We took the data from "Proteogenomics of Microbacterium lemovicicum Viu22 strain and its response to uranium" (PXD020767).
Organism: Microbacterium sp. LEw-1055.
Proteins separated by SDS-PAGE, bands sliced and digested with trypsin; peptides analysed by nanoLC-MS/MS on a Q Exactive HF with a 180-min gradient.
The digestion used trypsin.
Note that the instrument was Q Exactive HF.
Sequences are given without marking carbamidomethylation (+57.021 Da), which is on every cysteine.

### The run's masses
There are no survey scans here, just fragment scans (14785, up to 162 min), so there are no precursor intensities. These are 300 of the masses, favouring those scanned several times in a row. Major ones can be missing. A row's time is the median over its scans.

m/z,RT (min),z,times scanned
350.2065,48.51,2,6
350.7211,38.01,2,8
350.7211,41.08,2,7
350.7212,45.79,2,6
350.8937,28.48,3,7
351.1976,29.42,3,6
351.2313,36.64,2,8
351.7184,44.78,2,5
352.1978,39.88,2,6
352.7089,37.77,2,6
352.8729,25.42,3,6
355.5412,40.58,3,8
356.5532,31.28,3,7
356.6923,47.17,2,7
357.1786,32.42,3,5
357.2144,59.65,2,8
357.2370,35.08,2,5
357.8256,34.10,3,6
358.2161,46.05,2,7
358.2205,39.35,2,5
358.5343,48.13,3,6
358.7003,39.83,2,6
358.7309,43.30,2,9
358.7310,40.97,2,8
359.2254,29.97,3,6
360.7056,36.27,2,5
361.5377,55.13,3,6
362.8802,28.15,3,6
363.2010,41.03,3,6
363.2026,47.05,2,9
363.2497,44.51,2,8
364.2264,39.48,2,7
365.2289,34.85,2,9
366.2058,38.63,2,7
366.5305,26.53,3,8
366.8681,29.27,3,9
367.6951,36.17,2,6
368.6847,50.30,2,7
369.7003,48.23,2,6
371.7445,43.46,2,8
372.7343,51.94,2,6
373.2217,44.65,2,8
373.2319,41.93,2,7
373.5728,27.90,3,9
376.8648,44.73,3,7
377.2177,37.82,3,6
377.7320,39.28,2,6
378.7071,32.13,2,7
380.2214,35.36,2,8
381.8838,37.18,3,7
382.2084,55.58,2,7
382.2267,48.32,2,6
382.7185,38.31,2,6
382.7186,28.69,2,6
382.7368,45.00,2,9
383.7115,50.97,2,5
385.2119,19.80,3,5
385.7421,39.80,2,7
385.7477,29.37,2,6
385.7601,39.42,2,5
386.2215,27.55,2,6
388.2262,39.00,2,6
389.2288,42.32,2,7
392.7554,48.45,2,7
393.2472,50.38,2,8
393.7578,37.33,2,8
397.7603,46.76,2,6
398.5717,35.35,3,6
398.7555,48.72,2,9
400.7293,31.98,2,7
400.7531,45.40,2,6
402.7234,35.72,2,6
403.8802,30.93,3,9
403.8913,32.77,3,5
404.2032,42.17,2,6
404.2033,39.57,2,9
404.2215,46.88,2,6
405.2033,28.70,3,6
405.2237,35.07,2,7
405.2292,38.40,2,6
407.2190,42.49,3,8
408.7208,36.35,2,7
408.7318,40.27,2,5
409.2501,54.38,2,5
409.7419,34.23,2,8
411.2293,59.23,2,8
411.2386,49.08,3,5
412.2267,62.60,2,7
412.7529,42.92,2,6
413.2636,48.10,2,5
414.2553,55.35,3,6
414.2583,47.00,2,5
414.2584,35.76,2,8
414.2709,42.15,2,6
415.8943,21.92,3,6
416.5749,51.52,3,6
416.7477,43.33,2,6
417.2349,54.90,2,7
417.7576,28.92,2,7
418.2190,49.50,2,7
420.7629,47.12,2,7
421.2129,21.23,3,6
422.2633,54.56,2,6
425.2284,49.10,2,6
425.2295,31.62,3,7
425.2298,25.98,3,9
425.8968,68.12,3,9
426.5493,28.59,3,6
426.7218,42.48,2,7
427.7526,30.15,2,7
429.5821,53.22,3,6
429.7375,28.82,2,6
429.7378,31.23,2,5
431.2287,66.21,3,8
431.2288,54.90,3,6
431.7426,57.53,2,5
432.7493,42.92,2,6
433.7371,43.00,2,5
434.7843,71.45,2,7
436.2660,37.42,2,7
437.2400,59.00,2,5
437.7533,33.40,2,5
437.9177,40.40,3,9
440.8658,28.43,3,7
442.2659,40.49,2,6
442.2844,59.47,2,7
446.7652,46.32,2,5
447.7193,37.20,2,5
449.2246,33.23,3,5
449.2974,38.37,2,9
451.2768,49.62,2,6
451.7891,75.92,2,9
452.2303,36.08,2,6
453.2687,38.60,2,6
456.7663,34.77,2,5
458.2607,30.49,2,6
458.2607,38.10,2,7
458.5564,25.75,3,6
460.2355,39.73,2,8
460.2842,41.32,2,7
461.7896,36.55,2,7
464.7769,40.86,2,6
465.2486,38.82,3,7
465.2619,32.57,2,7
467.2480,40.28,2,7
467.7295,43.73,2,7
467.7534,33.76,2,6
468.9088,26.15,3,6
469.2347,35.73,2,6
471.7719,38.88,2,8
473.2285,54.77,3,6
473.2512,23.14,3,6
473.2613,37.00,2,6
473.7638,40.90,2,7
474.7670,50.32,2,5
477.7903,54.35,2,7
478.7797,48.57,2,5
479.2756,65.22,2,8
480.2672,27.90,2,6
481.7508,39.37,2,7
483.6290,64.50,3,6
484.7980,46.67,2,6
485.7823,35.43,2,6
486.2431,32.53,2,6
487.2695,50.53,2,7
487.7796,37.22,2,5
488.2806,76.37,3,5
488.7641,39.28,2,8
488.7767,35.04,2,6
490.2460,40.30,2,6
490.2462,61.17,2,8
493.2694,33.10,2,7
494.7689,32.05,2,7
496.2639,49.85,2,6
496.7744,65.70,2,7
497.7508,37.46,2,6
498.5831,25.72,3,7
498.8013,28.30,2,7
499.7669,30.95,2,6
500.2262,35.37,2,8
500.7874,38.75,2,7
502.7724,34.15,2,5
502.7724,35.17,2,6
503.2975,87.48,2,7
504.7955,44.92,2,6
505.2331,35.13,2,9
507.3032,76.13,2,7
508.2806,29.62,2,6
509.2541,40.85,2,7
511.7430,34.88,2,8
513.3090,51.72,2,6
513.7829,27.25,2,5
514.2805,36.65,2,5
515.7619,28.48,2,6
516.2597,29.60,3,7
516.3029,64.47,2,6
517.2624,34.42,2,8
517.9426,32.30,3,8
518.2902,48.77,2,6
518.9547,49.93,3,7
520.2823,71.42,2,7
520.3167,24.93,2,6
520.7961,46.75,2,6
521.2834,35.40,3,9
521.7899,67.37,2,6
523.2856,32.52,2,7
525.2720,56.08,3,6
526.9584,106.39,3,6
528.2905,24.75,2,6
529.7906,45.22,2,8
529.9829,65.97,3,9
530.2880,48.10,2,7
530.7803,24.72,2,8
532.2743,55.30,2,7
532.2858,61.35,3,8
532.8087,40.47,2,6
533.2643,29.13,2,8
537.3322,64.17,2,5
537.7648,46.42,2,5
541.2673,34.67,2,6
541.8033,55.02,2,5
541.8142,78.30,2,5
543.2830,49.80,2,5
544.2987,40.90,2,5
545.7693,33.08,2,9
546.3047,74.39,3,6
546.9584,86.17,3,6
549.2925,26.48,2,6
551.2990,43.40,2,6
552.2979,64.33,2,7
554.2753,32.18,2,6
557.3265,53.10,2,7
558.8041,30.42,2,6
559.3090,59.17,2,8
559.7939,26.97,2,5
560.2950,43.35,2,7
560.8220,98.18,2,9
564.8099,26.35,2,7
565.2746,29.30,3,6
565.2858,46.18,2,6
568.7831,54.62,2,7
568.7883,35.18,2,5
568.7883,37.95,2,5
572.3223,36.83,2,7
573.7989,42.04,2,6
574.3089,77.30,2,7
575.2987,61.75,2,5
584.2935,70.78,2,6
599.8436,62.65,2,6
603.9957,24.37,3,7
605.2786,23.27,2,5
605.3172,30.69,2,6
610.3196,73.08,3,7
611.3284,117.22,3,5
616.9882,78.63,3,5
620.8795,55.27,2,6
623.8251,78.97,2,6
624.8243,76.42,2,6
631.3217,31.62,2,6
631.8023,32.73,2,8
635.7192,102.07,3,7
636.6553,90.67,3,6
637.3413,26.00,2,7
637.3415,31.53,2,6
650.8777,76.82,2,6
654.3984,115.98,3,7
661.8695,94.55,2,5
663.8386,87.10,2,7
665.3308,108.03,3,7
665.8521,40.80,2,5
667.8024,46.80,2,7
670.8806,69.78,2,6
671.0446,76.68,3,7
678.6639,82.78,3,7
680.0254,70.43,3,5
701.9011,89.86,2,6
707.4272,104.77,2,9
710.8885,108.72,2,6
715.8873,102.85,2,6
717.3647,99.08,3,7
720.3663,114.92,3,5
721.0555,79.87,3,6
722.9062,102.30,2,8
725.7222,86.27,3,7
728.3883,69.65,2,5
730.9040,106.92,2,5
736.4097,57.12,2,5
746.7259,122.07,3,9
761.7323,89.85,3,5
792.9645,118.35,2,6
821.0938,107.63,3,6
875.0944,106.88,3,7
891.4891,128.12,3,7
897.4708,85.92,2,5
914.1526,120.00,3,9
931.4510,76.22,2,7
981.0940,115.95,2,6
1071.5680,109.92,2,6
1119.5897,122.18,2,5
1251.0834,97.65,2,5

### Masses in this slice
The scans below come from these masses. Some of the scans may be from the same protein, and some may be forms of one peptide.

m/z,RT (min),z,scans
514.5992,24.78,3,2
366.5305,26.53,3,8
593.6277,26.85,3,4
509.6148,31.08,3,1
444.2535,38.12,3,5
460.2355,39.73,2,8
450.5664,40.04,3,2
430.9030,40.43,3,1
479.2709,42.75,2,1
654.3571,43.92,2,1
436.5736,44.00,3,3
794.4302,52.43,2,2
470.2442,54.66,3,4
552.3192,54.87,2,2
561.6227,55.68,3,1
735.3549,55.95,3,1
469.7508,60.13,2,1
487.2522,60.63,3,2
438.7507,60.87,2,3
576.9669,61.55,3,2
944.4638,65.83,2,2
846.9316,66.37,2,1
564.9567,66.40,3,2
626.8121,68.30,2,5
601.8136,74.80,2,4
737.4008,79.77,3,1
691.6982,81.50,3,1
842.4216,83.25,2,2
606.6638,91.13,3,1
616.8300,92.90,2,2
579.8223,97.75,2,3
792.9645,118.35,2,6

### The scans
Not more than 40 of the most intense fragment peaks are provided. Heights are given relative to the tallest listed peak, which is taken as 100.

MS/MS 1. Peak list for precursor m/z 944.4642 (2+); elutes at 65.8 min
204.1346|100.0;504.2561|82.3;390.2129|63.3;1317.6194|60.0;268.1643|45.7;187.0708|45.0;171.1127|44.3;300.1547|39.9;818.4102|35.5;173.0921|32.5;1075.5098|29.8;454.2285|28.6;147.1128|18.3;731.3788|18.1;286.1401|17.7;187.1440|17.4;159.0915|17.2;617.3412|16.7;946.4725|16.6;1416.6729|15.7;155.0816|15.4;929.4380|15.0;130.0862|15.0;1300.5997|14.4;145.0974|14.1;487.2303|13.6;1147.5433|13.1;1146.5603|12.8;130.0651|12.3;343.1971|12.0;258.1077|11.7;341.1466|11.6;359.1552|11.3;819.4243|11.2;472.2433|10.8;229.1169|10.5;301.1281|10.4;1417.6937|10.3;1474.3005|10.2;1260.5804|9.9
What each peak is: [(130.0862, "y1-NH3"), (145.0974, "a2"), (147.1128, "y1"), (155.0816, "b2-H2O"), (159.0915, "imm(W)"), (171.1127, "int(IG)"), (173.0921, "b2"), (187.0708, "int(GE)"), (204.1346, "y2"), (229.1169, "int(EV)"), (258.1077, "int(EQ)"), (268.1643, "b3-H2O"), (286.1401, "int(GEV)"), (300.1547, "int(IGE)"), (301.1281, "int(NW)"), (343.1971, "b4"), (390.2129, "y3"), (454.2285, "b5-H2O"), (472.2433, "b5"), (487.2303, "y4-NH3"), (504.2561, "y4"), (617.3412, "y5"), (731.3788, "y6"), (818.4102, "y7"), (929.4380, "y8-NH3"), (946.4725, "y8"), (1075.5098, "y9"), (1146.5603, "y10"), (1260.5804, "y11"), (1300.5997, "y12-NH3"), (1317.6194, "y12"), (1416.6729, "y13")]
Putative peptide: ATIGEVGNAEQSNINWGK, very high, 99%

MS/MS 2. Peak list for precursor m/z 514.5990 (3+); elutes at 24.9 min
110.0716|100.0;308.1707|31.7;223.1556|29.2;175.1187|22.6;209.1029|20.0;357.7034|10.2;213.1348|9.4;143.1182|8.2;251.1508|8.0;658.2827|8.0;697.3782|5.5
What each peak is: [(110.0716, "imm(H)"), (143.1182, "a2"), (175.1187, "y1"), (209.1029, "int(AH)"), (223.1556, "int(HI-CO)"), (251.1508, "int(HI)"), (308.1707, "b3"), (357.7034, "y6^2"), (697.3782, "y6-NH3")]
Putative peptide: VAHIEYDPNRTAR, high, 90%

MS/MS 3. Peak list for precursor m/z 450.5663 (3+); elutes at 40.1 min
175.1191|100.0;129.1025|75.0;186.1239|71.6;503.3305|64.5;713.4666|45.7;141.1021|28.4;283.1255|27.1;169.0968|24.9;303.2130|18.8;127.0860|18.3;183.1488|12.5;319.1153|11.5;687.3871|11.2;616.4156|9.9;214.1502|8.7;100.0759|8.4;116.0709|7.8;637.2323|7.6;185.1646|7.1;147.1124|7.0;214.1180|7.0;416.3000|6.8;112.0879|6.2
What each peak is: nothing assigned
Putative peptide: unknown

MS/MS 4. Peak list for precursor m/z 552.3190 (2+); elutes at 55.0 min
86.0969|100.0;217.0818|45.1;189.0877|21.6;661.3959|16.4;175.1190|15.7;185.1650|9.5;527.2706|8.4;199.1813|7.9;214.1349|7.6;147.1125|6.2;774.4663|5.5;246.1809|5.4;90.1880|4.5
What each peak is: [(86.0969, "imm(L/I)"), (147.1125, "y1"), (189.0877, "a2"), (217.0818, "b2"), (246.1809, "y2"), (774.4663, "y8")]
Putative peptide: SEIIGTSGIVK, very high, 99%

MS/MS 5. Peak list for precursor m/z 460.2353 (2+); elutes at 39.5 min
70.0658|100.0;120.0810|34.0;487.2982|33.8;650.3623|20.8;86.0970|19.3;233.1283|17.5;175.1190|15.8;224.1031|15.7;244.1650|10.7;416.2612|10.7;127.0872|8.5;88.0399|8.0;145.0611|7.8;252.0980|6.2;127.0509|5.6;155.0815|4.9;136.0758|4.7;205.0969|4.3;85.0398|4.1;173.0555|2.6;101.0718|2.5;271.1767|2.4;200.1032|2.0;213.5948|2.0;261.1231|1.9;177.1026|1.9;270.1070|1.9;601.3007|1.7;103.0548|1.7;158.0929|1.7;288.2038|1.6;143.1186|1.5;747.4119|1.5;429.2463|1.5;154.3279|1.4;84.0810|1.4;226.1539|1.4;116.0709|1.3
What each peak is: [(70.0658, "imm(P)"), (86.0970, "imm(L/I)"), (88.0399, "a1"), (101.0718, "imm(Q)"), (127.0872, "int(GP-CO)"), (136.0758, "imm(Y)"), (145.0611, "a2"), (155.0815, "int(GP)"), (158.0929, "y1-NH3"), (173.0555, "b2"), (175.1190, "y1"), (200.1032, "int(AQ)"), (233.1283, "int(PY-CO)"), (252.0980, "b3-H2O"), (261.1231, "int(PY)"), (270.1070, "b3"), (271.1767, "y2-NH3"), (288.2038, "y2"), (416.2612, "y3"), (487.2982, "y4"), (650.3623, "y5"), (747.4119, "y6")]
Putative peptide: DGPYAQLR, very high, 99%

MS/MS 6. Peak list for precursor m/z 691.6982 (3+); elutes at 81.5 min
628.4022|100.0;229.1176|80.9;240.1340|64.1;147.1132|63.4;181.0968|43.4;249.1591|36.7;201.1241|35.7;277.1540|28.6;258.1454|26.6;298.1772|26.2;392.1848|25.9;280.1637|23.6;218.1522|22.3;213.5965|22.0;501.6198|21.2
What each peak is: [(147.1132, "y1"), (201.1241, "a2"), (218.1522, "y2"), (229.1176, "b2"), (240.1340, "int(EK-H2O)"), (249.1591, "int(YL-CO)"), (258.1454, "int(EK)"), (277.1540, "int(YL)"), (280.1637, "int(PTV-H2O)"), (298.1772, "int(PTV)"), (392.1848, "b3"), (628.4022, "y6")]
Putative peptide: LDYLVEKEYYEPTVLAK, high, 90%

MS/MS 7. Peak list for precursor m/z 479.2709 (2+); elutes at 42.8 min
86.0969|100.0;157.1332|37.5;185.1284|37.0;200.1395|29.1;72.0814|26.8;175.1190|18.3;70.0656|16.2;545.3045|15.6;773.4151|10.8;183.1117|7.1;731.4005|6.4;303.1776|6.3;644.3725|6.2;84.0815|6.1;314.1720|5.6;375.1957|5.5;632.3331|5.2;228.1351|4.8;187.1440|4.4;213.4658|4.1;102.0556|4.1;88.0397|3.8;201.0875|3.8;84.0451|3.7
What each peak is: [(72.0814, "imm(V)"), (84.0451, "imm(E-H2O)"), (86.0969, "imm(L/I)"), (102.0556, "imm(E)"), (157.1332, "a2"), (175.1190, "y1"), (185.1284, "b2"), (201.0875, "int(AE)"), (314.1720, "b3"), (375.1957, "y3"), (545.3045, "y5"), (644.3725, "y6"), (773.4151, "y7")]
Putative peptide: LAEVGLAER, very high, 99%

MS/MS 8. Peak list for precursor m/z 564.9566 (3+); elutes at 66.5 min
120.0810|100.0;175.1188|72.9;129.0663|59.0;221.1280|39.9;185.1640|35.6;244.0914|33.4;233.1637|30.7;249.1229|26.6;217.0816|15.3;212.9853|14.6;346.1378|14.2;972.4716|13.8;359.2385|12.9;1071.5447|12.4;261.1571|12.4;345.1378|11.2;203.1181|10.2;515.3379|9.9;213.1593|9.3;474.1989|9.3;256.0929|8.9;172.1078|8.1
What each peak is: [(120.0810, "imm(F)"), (129.0663, "b2"), (175.1188, "y1"), (185.1640, "int(IV-CO)"), (213.1593, "int(IV)"), (217.0816, "int(DT)"), (221.1280, "int(TF-CO)"), (233.1637, "int(FI-CO)"), (244.0914, "b3"), (249.1229, "int(TF)"), (261.1571, "int(FI)"), (345.1378, "b4"), (359.2385, "y3"), (474.1989, "b5-H2O"), (515.3379, "y4"), (972.4716, "y8-NH3"), (1071.5447, "y9-NH3")]
Putative peptide: AGDTFIVTEEDRLAR, high, 90%

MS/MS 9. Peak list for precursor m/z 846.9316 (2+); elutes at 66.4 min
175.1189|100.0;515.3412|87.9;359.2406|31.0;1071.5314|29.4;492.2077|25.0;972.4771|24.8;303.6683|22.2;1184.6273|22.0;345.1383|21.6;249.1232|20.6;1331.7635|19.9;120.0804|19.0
Same neutral mass as scan 8, in a different charge state and at about the same time. Shared peaks include that scan's b4, y1, y3 and y4.
What each peak is: [(120.0804, "imm(F)"), (175.1189, "y1"), (249.1232, "int(TF)"), (345.1383, "b4"), (359.2406, "y3"), (492.2077, "b5"), (515.3412, "y4"), (972.4771, "y8-NH3"), (1071.5314, "y9-NH3"), (1184.6273, "y10-NH3")]
Putative peptide: AGDTFIVTEEDRLAR, high, 90%

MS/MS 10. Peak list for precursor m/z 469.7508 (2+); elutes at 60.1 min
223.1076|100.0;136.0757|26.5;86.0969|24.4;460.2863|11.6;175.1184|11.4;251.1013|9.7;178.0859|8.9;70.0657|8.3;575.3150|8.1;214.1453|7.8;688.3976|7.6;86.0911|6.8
What each peak is: [(86.0969, "imm(L/I)"), (136.0757, "imm(Y)"), (175.1184, "y1"), (223.1076, "a2"), (251.1013, "b2"), (460.2863, "y4"), (575.3150, "y5"), (688.3976, "y6")]
Putative peptide: SYLDTLAR, very high, 99%

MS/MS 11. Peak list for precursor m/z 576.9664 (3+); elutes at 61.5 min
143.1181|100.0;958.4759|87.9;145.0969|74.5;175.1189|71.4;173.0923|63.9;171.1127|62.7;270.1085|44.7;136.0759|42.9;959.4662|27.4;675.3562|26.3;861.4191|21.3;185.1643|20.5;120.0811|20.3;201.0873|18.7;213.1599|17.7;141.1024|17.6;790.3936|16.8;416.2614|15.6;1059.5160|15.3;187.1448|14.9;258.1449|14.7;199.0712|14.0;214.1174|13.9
What each peak is: [(136.0759, "imm(Y)"), (143.1181, "a2"), (171.1127, "b2"), (173.0923, "int(AE-CO)"), (175.1189, "y1"), (185.1643, "int(VL-CO)"), (201.0873, "int(AE)"), (213.1599, "int(VL)"), (258.1449, "int(SAV)"), (675.3562, "y5"), (790.3936, "y6"), (861.4191, "y7"), (958.4759, "y8"), (1059.5160, "y9")]
Putative peptide: VAESAVLTPADVTHYR, high, 90%

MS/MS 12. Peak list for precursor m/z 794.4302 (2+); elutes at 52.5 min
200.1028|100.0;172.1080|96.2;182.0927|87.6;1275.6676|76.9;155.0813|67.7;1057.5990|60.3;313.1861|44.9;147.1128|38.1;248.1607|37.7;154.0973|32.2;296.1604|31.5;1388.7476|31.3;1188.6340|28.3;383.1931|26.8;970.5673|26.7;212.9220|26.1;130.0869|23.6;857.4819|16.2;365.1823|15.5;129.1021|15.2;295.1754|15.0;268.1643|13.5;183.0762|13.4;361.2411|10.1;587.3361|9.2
What each peak is: [(129.1021, "y1-H2O"), (130.0869, "y1-NH3"), (147.1128, "y1"), (172.1080, "a2"), (182.0927, "b2-H2O"), (183.0762, "b2-NH3"), (200.1028, "b2"), (248.1607, "y2"), (295.1754, "b3-H2O"), (296.1604, "b3-NH3"), (313.1861, "b3"), (361.2411, "y3"), (383.1931, "b4-NH3"), (587.3361, "y5"), (857.4819, "y7"), (970.5673, "y8"), (1057.5990, "y9"), (1188.6340, "y10"), (1275.6676, "y11"), (1388.7476, "y12")]
Putative peptide: QAISMSINRPEITK, very high, 99%

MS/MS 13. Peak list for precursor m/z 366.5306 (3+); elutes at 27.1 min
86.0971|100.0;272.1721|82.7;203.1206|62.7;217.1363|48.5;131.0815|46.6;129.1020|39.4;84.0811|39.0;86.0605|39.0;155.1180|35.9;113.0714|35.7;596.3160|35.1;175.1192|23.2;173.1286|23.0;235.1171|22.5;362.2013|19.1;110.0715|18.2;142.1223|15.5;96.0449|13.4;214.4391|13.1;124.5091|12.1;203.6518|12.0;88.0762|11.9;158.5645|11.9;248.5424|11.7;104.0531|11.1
What each peak is: nothing assigned
Putative peptide: not identified

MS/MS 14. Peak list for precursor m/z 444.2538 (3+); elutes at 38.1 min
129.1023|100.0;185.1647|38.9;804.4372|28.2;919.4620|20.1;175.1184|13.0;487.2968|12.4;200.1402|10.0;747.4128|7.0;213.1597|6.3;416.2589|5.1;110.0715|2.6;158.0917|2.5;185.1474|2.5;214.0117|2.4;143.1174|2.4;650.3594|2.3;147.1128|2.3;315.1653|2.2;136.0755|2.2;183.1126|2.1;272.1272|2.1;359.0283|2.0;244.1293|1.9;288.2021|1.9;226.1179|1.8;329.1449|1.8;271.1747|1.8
Compared with scan 5, the neutral mass is about 411.28 Da heavier. Recurring here: scan 5's y1, y2, y3, y4, y5 and y6.
What each peak is: [(136.0755, "imm(Y)"), (158.0917, "y1-NH3"), (175.1184, "y1"), (185.1647, "a2"), (200.1402, "int(AK)"), (213.1597, "b2"), (244.1293, "int(KD)"), (271.1747, "y2-NH3"), (288.2021, "y2"), (315.1653, "int(AKD)"), (416.2589, "y3"), (487.2968, "y4"), (650.3594, "y5"), (747.4128, "y6"), (804.4372, "y7"), (919.4620, "y8")]
Putative peptide: LVAKDGPYAQLR, very high, 99%

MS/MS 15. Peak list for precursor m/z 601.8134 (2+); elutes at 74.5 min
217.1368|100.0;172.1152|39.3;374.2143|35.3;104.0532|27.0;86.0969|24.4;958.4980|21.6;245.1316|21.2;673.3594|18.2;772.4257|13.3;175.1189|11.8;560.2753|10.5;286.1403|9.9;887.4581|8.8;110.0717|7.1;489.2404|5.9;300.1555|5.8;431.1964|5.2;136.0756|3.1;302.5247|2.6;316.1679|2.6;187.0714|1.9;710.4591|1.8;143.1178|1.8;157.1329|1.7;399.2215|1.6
What each peak is: [(86.0969, "imm(L/I)"), (104.0532, "imm(M)"), (175.1189, "y1"), (187.0714, "int(AD)"), (217.1368, "a2"), (245.1316, "b2"), (286.1403, "int(ADV)"), (300.1555, "int(IAD)"), (316.1679, "b3"), (374.2143, "y4"), (399.2215, "int(IADV)"), (431.1964, "b4"), (489.2404, "y5"), (560.2753, "y6"), (673.3594, "y7"), (772.4257, "y8"), (887.4581, "y9"), (958.4980, "y10")]
Putative peptide: MIADVLADAGAR, very high, 99%

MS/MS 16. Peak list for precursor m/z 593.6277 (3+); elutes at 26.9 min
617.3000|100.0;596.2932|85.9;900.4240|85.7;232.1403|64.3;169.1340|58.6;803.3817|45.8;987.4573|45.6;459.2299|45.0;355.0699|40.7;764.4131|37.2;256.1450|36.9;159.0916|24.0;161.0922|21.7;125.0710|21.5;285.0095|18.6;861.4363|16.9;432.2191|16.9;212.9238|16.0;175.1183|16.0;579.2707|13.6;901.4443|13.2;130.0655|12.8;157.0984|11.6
What each peak is: [(159.0916, "imm(W)"), (161.0922, "a2"), (175.1183, "y1"), (232.1403, "y2"), (432.2191, "y4"), (459.2299, "b5"), (579.2707, "b6-NH3"), (596.2932, "b6"), (617.3000, "y6"), (803.3817, "y7"), (861.4363, "b9-H2O"), (900.4240, "y8"), (987.4573, "y9")]
Putative peptide: TSGGRHPVSPWGQAEGR, very high, 99%

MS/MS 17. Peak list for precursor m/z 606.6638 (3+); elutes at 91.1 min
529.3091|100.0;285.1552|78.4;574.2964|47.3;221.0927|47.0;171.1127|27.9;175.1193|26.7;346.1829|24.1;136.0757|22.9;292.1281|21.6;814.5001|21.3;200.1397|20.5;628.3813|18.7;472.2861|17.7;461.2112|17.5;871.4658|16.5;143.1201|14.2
What each peak is: [(136.0757, "imm(Y)"), (175.1193, "y1"), (221.0927, "b2"), (285.1552, "int(QVG)"), (292.1281, "b3"), (472.2861, "y4"), (529.3091, "y5"), (628.3813, "y6"), (871.4658, "y8")]
Putative peptide: YGAIALASSLDQVGPVTR, high, 90%

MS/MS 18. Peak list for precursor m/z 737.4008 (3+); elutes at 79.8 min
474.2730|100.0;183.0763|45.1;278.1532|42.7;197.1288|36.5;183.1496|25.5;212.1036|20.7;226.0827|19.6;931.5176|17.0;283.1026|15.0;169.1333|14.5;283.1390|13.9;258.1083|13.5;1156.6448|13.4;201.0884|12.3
What each peak is: [(169.1333, "int(PV-CO)"), (183.0763, "b2-H2O"), (197.1288, "int(PV)"), (201.0884, "b2"), (258.1083, "b3"), (278.1532, "y2"), (474.2730, "y4"), (931.5176, "y9")]
Putative peptide: EAGAPIKQIENQSSGIIPVMK, high, 90%

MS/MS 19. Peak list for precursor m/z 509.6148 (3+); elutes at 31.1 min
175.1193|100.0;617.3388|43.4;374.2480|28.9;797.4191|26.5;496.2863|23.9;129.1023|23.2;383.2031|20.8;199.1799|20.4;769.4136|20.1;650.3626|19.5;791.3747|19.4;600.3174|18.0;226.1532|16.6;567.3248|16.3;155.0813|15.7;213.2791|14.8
What each peak is: [(175.1193, "y1"), (374.2480, "y3"), (383.2031, "b3"), (496.2863, "b4"), (567.3248, "b5"), (600.3174, "y5-NH3"), (617.3388, "y5"), (650.3626, "b6-H2O"), (797.4191, "b7")]
Putative peptide: RPELATEINEAKR, very high, 99%

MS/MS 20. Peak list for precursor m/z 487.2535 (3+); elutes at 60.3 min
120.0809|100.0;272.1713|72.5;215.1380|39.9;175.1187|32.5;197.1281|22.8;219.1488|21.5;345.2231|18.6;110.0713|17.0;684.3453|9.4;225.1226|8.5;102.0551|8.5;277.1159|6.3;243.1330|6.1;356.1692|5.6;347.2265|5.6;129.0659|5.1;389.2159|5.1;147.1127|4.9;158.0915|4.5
What each peak is: nothing assigned
Putative peptide: unknown

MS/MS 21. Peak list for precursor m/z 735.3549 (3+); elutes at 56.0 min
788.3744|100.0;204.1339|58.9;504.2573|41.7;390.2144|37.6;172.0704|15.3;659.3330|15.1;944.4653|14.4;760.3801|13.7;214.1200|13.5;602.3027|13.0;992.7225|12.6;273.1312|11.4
Relative to scan 1, the neutral mass is about 316.13 Da heavier. Recurring here: that scan's y2, y3 and y4. Shifted by that mass: scan 1's b4 to 659.3330 (b6 here), b5 to 788.3744 (b7 here).
What each peak is: [(172.0704, "int(GN)"), (204.1339, "y2"), (390.2144, "y3"), (504.2573, "y4"), (602.3027, "b5"), (659.3330, "b6"), (760.3801, "a7"), (788.3744, "b7"), (944.4653, "b9")]
Putative peptide: CRATIGEVGNAEQSNINWGK, high, 90%

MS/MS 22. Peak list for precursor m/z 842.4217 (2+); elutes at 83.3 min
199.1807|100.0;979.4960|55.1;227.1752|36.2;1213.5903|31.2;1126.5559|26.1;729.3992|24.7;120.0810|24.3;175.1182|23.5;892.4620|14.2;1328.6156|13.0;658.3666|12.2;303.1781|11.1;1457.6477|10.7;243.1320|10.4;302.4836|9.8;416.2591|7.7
What each peak is: [(120.0810, "imm(F)"), (175.1182, "y1"), (199.1807, "a2"), (227.1752, "b2"), (243.1320, "int(LE)"), (303.1781, "y3"), (416.2591, "y4"), (658.3666, "y6"), (729.3992, "y7"), (892.4620, "y8"), (979.4960, "y9"), (1126.5559, "y10"), (1213.5903, "y11"), (1328.6156, "y12"), (1457.6477, "y13")]
Putative peptide: LLEDSFSYANQLGAR, very high, 99%

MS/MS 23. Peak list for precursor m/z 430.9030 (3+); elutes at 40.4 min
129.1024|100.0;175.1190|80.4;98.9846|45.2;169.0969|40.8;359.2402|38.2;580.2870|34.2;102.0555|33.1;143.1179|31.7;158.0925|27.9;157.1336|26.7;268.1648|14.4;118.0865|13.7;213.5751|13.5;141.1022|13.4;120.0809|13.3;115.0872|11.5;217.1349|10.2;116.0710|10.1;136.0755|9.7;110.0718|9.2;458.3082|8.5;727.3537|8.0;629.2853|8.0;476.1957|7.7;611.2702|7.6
What each peak is: nothing assigned
Putative peptide: unassigned

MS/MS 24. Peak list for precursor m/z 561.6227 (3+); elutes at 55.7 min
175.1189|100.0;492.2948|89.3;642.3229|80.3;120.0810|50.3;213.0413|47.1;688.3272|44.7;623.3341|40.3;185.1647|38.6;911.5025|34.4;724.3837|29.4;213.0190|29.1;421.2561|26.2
What each peak is: [(120.0810, "imm(F)"), (175.1189, "y1"), (421.2561, "y3"), (492.2948, "y4"), (623.3341, "y5"), (688.3272, "b7"), (724.3837, "y6")]
Putative peptide: KGSGTQEVATTMAFVR, high, 90%

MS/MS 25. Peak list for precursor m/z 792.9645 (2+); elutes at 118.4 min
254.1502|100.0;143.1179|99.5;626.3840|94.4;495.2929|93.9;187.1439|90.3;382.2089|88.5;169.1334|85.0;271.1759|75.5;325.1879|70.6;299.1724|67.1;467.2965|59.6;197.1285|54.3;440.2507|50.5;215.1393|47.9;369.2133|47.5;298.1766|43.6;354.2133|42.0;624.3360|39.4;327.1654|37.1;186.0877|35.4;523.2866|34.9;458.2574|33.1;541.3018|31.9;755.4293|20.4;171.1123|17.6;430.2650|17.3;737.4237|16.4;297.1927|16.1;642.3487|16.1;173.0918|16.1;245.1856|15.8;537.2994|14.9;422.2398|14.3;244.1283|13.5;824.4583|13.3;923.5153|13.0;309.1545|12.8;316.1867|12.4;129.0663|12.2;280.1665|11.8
What each peak is: [(186.0877, "int(GAG)"), (187.1439, "a2"), (197.1285, "b2-H2O"), (215.1393, "b2"), (244.1283, "int(TAA)"), (245.1856, "y2"), (254.1502, "int(PVG)"), (298.1766, "b3-H2O"), (299.1724, "int(GAGI)"), (316.1867, "b3"), (325.1879, "int(PVGA)"), (369.2133, "b4-H2O"), (382.2089, "int(PVGAG)"), (430.2650, "y5"), (440.2507, "b5-H2O"), (458.2574, "b5"), (495.2929, "int(PVGAGI)"), (541.3018, "b6-H2O"), (626.3840, "y7"), (642.3487, "b7-H2O"), (755.4293, "b8-H2O")]
Putative peptide: TLTAATTISVPVGAGIL, high, 90%

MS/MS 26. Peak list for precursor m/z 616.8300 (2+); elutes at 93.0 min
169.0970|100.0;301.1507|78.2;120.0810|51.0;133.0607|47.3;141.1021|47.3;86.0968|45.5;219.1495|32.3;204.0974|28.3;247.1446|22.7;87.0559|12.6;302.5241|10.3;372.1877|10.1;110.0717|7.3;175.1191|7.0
What each peak is: [(86.0968, "imm(L/I)"), (87.0559, "imm(N)"), (120.0810, "imm(F)"), (133.0607, "y1"), (141.1021, "int(AP-CO)"), (169.0970, "int(AP)"), (204.0974, "y2"), (219.1495, "a2"), (247.1446, "b2"), (301.1507, "y3"), (372.1877, "y4")]
Putative peptide: FVIDTATLAPAN, high, 90%

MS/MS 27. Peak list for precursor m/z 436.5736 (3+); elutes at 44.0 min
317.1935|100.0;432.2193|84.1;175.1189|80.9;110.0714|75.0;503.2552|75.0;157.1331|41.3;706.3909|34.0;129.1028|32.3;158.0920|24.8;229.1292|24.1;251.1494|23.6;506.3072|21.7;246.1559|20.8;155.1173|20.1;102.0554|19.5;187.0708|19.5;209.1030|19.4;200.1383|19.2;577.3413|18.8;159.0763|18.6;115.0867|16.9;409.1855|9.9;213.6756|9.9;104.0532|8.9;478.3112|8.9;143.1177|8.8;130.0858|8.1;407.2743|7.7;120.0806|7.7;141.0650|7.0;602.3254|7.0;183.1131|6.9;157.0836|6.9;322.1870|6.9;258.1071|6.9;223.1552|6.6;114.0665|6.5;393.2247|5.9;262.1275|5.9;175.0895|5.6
What each peak is: [(102.0554, "imm(E)"), (110.0714, "imm(H)"), (157.1331, "a2"), (158.0920, "y1-NH3"), (159.0763, "int(AD-CO)"), (175.1189, "y1"), (187.0708, "int(AD)"), (209.1030, "int(HA)"), (223.1552, "int(LH-CO)"), (229.1292, "y2-NH3"), (246.1559, "y2"), (251.1494, "int(LH)"), (258.1071, "int(ADA)"), (317.1935, "y3"), (322.1870, "int(LHA)"), (393.2247, "int(LHAA)"), (409.1855, "int(HAAE)"), (432.2193, "y4"), (478.3112, "a5"), (503.2552, "y5"), (506.3072, "b5"), (577.3413, "b6"), (602.3254, "y6"), (706.3909, "b7")]
Putative peptide: ALLHAAEVADAAR, very high, 99%

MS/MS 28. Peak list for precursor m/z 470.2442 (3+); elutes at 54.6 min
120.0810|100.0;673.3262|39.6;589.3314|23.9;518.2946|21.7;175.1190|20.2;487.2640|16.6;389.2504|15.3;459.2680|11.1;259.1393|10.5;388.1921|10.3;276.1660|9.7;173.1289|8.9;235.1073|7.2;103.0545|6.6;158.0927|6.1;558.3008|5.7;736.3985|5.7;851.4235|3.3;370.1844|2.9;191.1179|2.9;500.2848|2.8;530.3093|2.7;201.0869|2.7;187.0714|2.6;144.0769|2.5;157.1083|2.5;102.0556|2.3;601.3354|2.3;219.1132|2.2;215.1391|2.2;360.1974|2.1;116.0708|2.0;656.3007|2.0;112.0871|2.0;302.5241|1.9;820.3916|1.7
What each peak is: [(102.0556, "imm(E)"), (112.0871, "imm(R-NH3)"), (120.0810, "imm(F)"), (157.1083, "y1-H2O"), (158.0927, "y1-NH3"), (175.1190, "y1"), (187.0714, "int(AD)"), (191.1179, "int(FA-CO)"), (201.0869, "int(AE)"), (215.1391, "int(IT)"), (219.1132, "int(FA)"), (259.1393, "y2-NH3"), (276.1660, "y2"), (360.1974, "a4"), (370.1844, "b4-H2O"), (388.1921, "b4"), (389.2504, "y3"), (459.2680, "a5"), (487.2640, "b5"), (500.2848, "y4-H2O"), (518.2946, "y4"), (558.3008, "b6"), (589.3314, "y5"), (656.3007, "b7-NH3"), (673.3262, "b7"), (736.3985, "y6"), (820.3916, "b8"), (851.4235, "y7")]
Putative peptide: RGSSVADFAEITR, very high, 99%

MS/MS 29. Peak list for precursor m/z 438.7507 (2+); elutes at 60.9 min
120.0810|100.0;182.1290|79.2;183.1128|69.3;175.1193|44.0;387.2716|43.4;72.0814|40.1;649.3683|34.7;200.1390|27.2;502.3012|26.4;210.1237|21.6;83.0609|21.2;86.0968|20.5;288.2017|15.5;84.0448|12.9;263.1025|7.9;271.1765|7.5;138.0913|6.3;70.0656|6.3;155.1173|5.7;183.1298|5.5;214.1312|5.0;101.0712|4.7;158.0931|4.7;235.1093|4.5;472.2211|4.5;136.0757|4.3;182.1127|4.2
What each peak is: [(72.0814, "imm(V)"), (84.0448, "imm(Q-NH3)"), (86.0968, "imm(L/I)"), (101.0712, "a1"), (120.0810, "imm(F)"), (158.0931, "y1-NH3"), (175.1193, "y1"), (200.1390, "a2"), (210.1237, "b2-H2O"), (235.1093, "int(FD-CO)"), (263.1025, "int(FD)"), (271.1765, "y2-NH3"), (288.2017, "y2"), (387.2716, "y3"), (472.2211, "b4-H2O"), (502.3012, "y4"), (649.3683, "y5")]
Putative peptide: QVFDVIR, very high, 99%

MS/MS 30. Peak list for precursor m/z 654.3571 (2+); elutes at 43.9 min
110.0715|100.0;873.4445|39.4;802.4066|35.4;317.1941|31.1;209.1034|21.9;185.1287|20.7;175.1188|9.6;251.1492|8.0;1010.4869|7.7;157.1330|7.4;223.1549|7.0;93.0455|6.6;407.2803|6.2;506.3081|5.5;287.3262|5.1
Same neutral mass as scan 27, at another charge and at about the same time. The peaks in common include that scan's b5, y1 and y3.
What each peak is: [(110.0715, "imm(H)"), (157.1330, "a2"), (175.1188, "y1"), (185.1287, "b2"), (209.1034, "int(HA)"), (223.1549, "int(LH-CO)"), (251.1492, "int(LH)"), (317.1941, "y3"), (506.3081, "b5"), (802.4066, "y8"), (873.4445, "y9")]
Putative peptide: ALLHAAEVADAAR, very high, 99%

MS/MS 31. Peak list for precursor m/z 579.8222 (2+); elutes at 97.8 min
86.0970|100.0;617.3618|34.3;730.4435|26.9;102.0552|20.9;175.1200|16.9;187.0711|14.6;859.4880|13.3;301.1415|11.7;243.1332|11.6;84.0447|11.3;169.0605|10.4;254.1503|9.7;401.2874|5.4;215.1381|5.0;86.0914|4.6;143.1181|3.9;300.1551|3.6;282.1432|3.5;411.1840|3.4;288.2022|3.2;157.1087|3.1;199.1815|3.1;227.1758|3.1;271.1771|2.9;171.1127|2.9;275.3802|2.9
What each peak is: [(84.0447, "imm(E-H2O)"), (86.0970, "imm(L/I)"), (102.0552, "a1"), (143.1181, "int(GL-CO)"), (157.1087, "y1-H2O"), (169.0605, "b2-H2O"), (171.1127, "int(GL)"), (175.1200, "y1"), (187.0711, "b2"), (199.1815, "int(LL-CO)"), (215.1381, "int(LE-CO)"), (227.1758, "int(LL)"), (243.1332, "int(LE)"), (271.1771, "y2-NH3"), (282.1432, "b3-H2O"), (288.2022, "y2"), (300.1551, "b3"), (401.2874, "y3"), (411.1840, "b4-H2O"), (617.3618, "y5"), (730.4435, "y6"), (859.4880, "y7")]
Putative peptide: EGLELSELLR, very high, 99%

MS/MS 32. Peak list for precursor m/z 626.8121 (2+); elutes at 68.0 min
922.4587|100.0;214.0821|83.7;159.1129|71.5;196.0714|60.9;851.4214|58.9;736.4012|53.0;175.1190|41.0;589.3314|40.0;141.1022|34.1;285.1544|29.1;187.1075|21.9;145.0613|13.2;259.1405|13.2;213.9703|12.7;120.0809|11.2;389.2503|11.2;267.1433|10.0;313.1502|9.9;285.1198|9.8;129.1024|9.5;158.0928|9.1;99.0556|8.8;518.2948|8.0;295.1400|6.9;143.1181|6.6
Relative to scan 28, this peptide measures about 156.10 Da lighter. The peaks in common include that scan's y1, y3, y4, y5, y6 and y7.
What each peak is: [(120.0809, "imm(F)"), (145.0613, "b2"), (158.0928, "y1-NH3"), (159.1129, "int(SV-CO)"), (175.1190, "y1"), (187.1075, "int(SV)"), (214.0821, "b3-H2O"), (259.1405, "y2-NH3"), (313.1502, "b4-H2O"), (389.2503, "y3"), (518.2948, "y4"), (589.3314, "y5"), (736.4012, "y6"), (851.4214, "y7"), (922.4587, "y8")]
Putative peptide: GSSVADFAEITR, very high, 99%

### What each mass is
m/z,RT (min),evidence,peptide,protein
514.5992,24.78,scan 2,VAHIEYDPNRTAR,rplB
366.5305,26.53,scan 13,unassigned,-
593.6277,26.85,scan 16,TSGGRHPVSPWGQAEGR,a variant or close relative of rplB
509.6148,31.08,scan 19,RPELATEINEAKR,-
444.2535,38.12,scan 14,LVAKDGPYAQLR,rplB
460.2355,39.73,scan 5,DGPYAQLR,rplB
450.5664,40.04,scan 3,unassigned,-
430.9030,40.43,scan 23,unassigned,-
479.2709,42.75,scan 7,LAEVGLAER,-
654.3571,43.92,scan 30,ALLHAAEVADAAR,Dihydrolipoyl dehydrogenase (A0A147EU41)
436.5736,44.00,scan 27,ALLHAAEVADAAR,Dihydrolipoyl dehydrogenase (A0A147EU41)
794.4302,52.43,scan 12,QAISMSINRPEITK,-
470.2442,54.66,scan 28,RGSSVADFAEITR,rplB
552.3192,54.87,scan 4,SEIIGTSGIVK,Dihydrolipoyl dehydrogenase (A0A147EU41)
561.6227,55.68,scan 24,KGSGTQEVATTMAFVR,-
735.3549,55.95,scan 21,CRATIGEVGNAEQSNINWGK,rplB
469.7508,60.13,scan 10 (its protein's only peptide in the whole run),SYLDTLAR,Transposase (A0A147F9Q7) (rests on one peptide)
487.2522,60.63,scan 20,unassigned,-
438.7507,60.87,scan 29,QVFDVIR,-
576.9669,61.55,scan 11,VAESAVLTPADVTHYR,-
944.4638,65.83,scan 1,ATIGEVGNAEQSNINWGK,rplB
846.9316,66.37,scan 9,AGDTFIVTEEDRLAR,-
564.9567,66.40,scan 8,AGDTFIVTEEDRLAR,-
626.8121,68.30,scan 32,GSSVADFAEITR,rplB
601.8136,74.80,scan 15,MIADVLADAGAR,frr
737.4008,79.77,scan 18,EAGAPIKQIENQSSGIIPVMK,Ribonucleoside-diphosphate reductase (A0A147ESZ2)
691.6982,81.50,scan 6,LDYLVEKEYYEPTVLAK,Ribonucleoside-diphosphate reductase (A0A147ESZ2)
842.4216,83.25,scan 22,LLEDSFSYANQLGAR,Ribonucleoside-diphosphate reductase (A0A147ESZ2)
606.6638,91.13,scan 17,YGAIALASSLDQVGPVTR,gatA
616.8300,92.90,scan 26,FVIDTATLAPAN,-
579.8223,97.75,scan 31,EGLELSELLR,-
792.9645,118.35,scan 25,TLTAATTISVPVGAGIL,-

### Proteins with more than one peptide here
- Scans 1, 2, 5, 14, 16, 21, 28 and 32: 8 peptides of Large ribosomal subunit protein uL2 (rplB, A0A147F533, Microbacterium testaceum) or of its close relatives.
- Scans 4, 27 and 30: 2 peptides of Dihydrolipoyl dehydrogenase (NS220_14695, A0A147EU41, Microbacterium testaceum). These scans cover residues 53-65 and 379-389 of its 457 residues.
- Scans 6, 18 and 22: 3 peptides of Ribonucleoside-diphosphate reductase (NS220_17100, A0A147ESZ2, Microbacterium testaceum). These scans cover residues 69-85 and 222-257 of its 718 residues.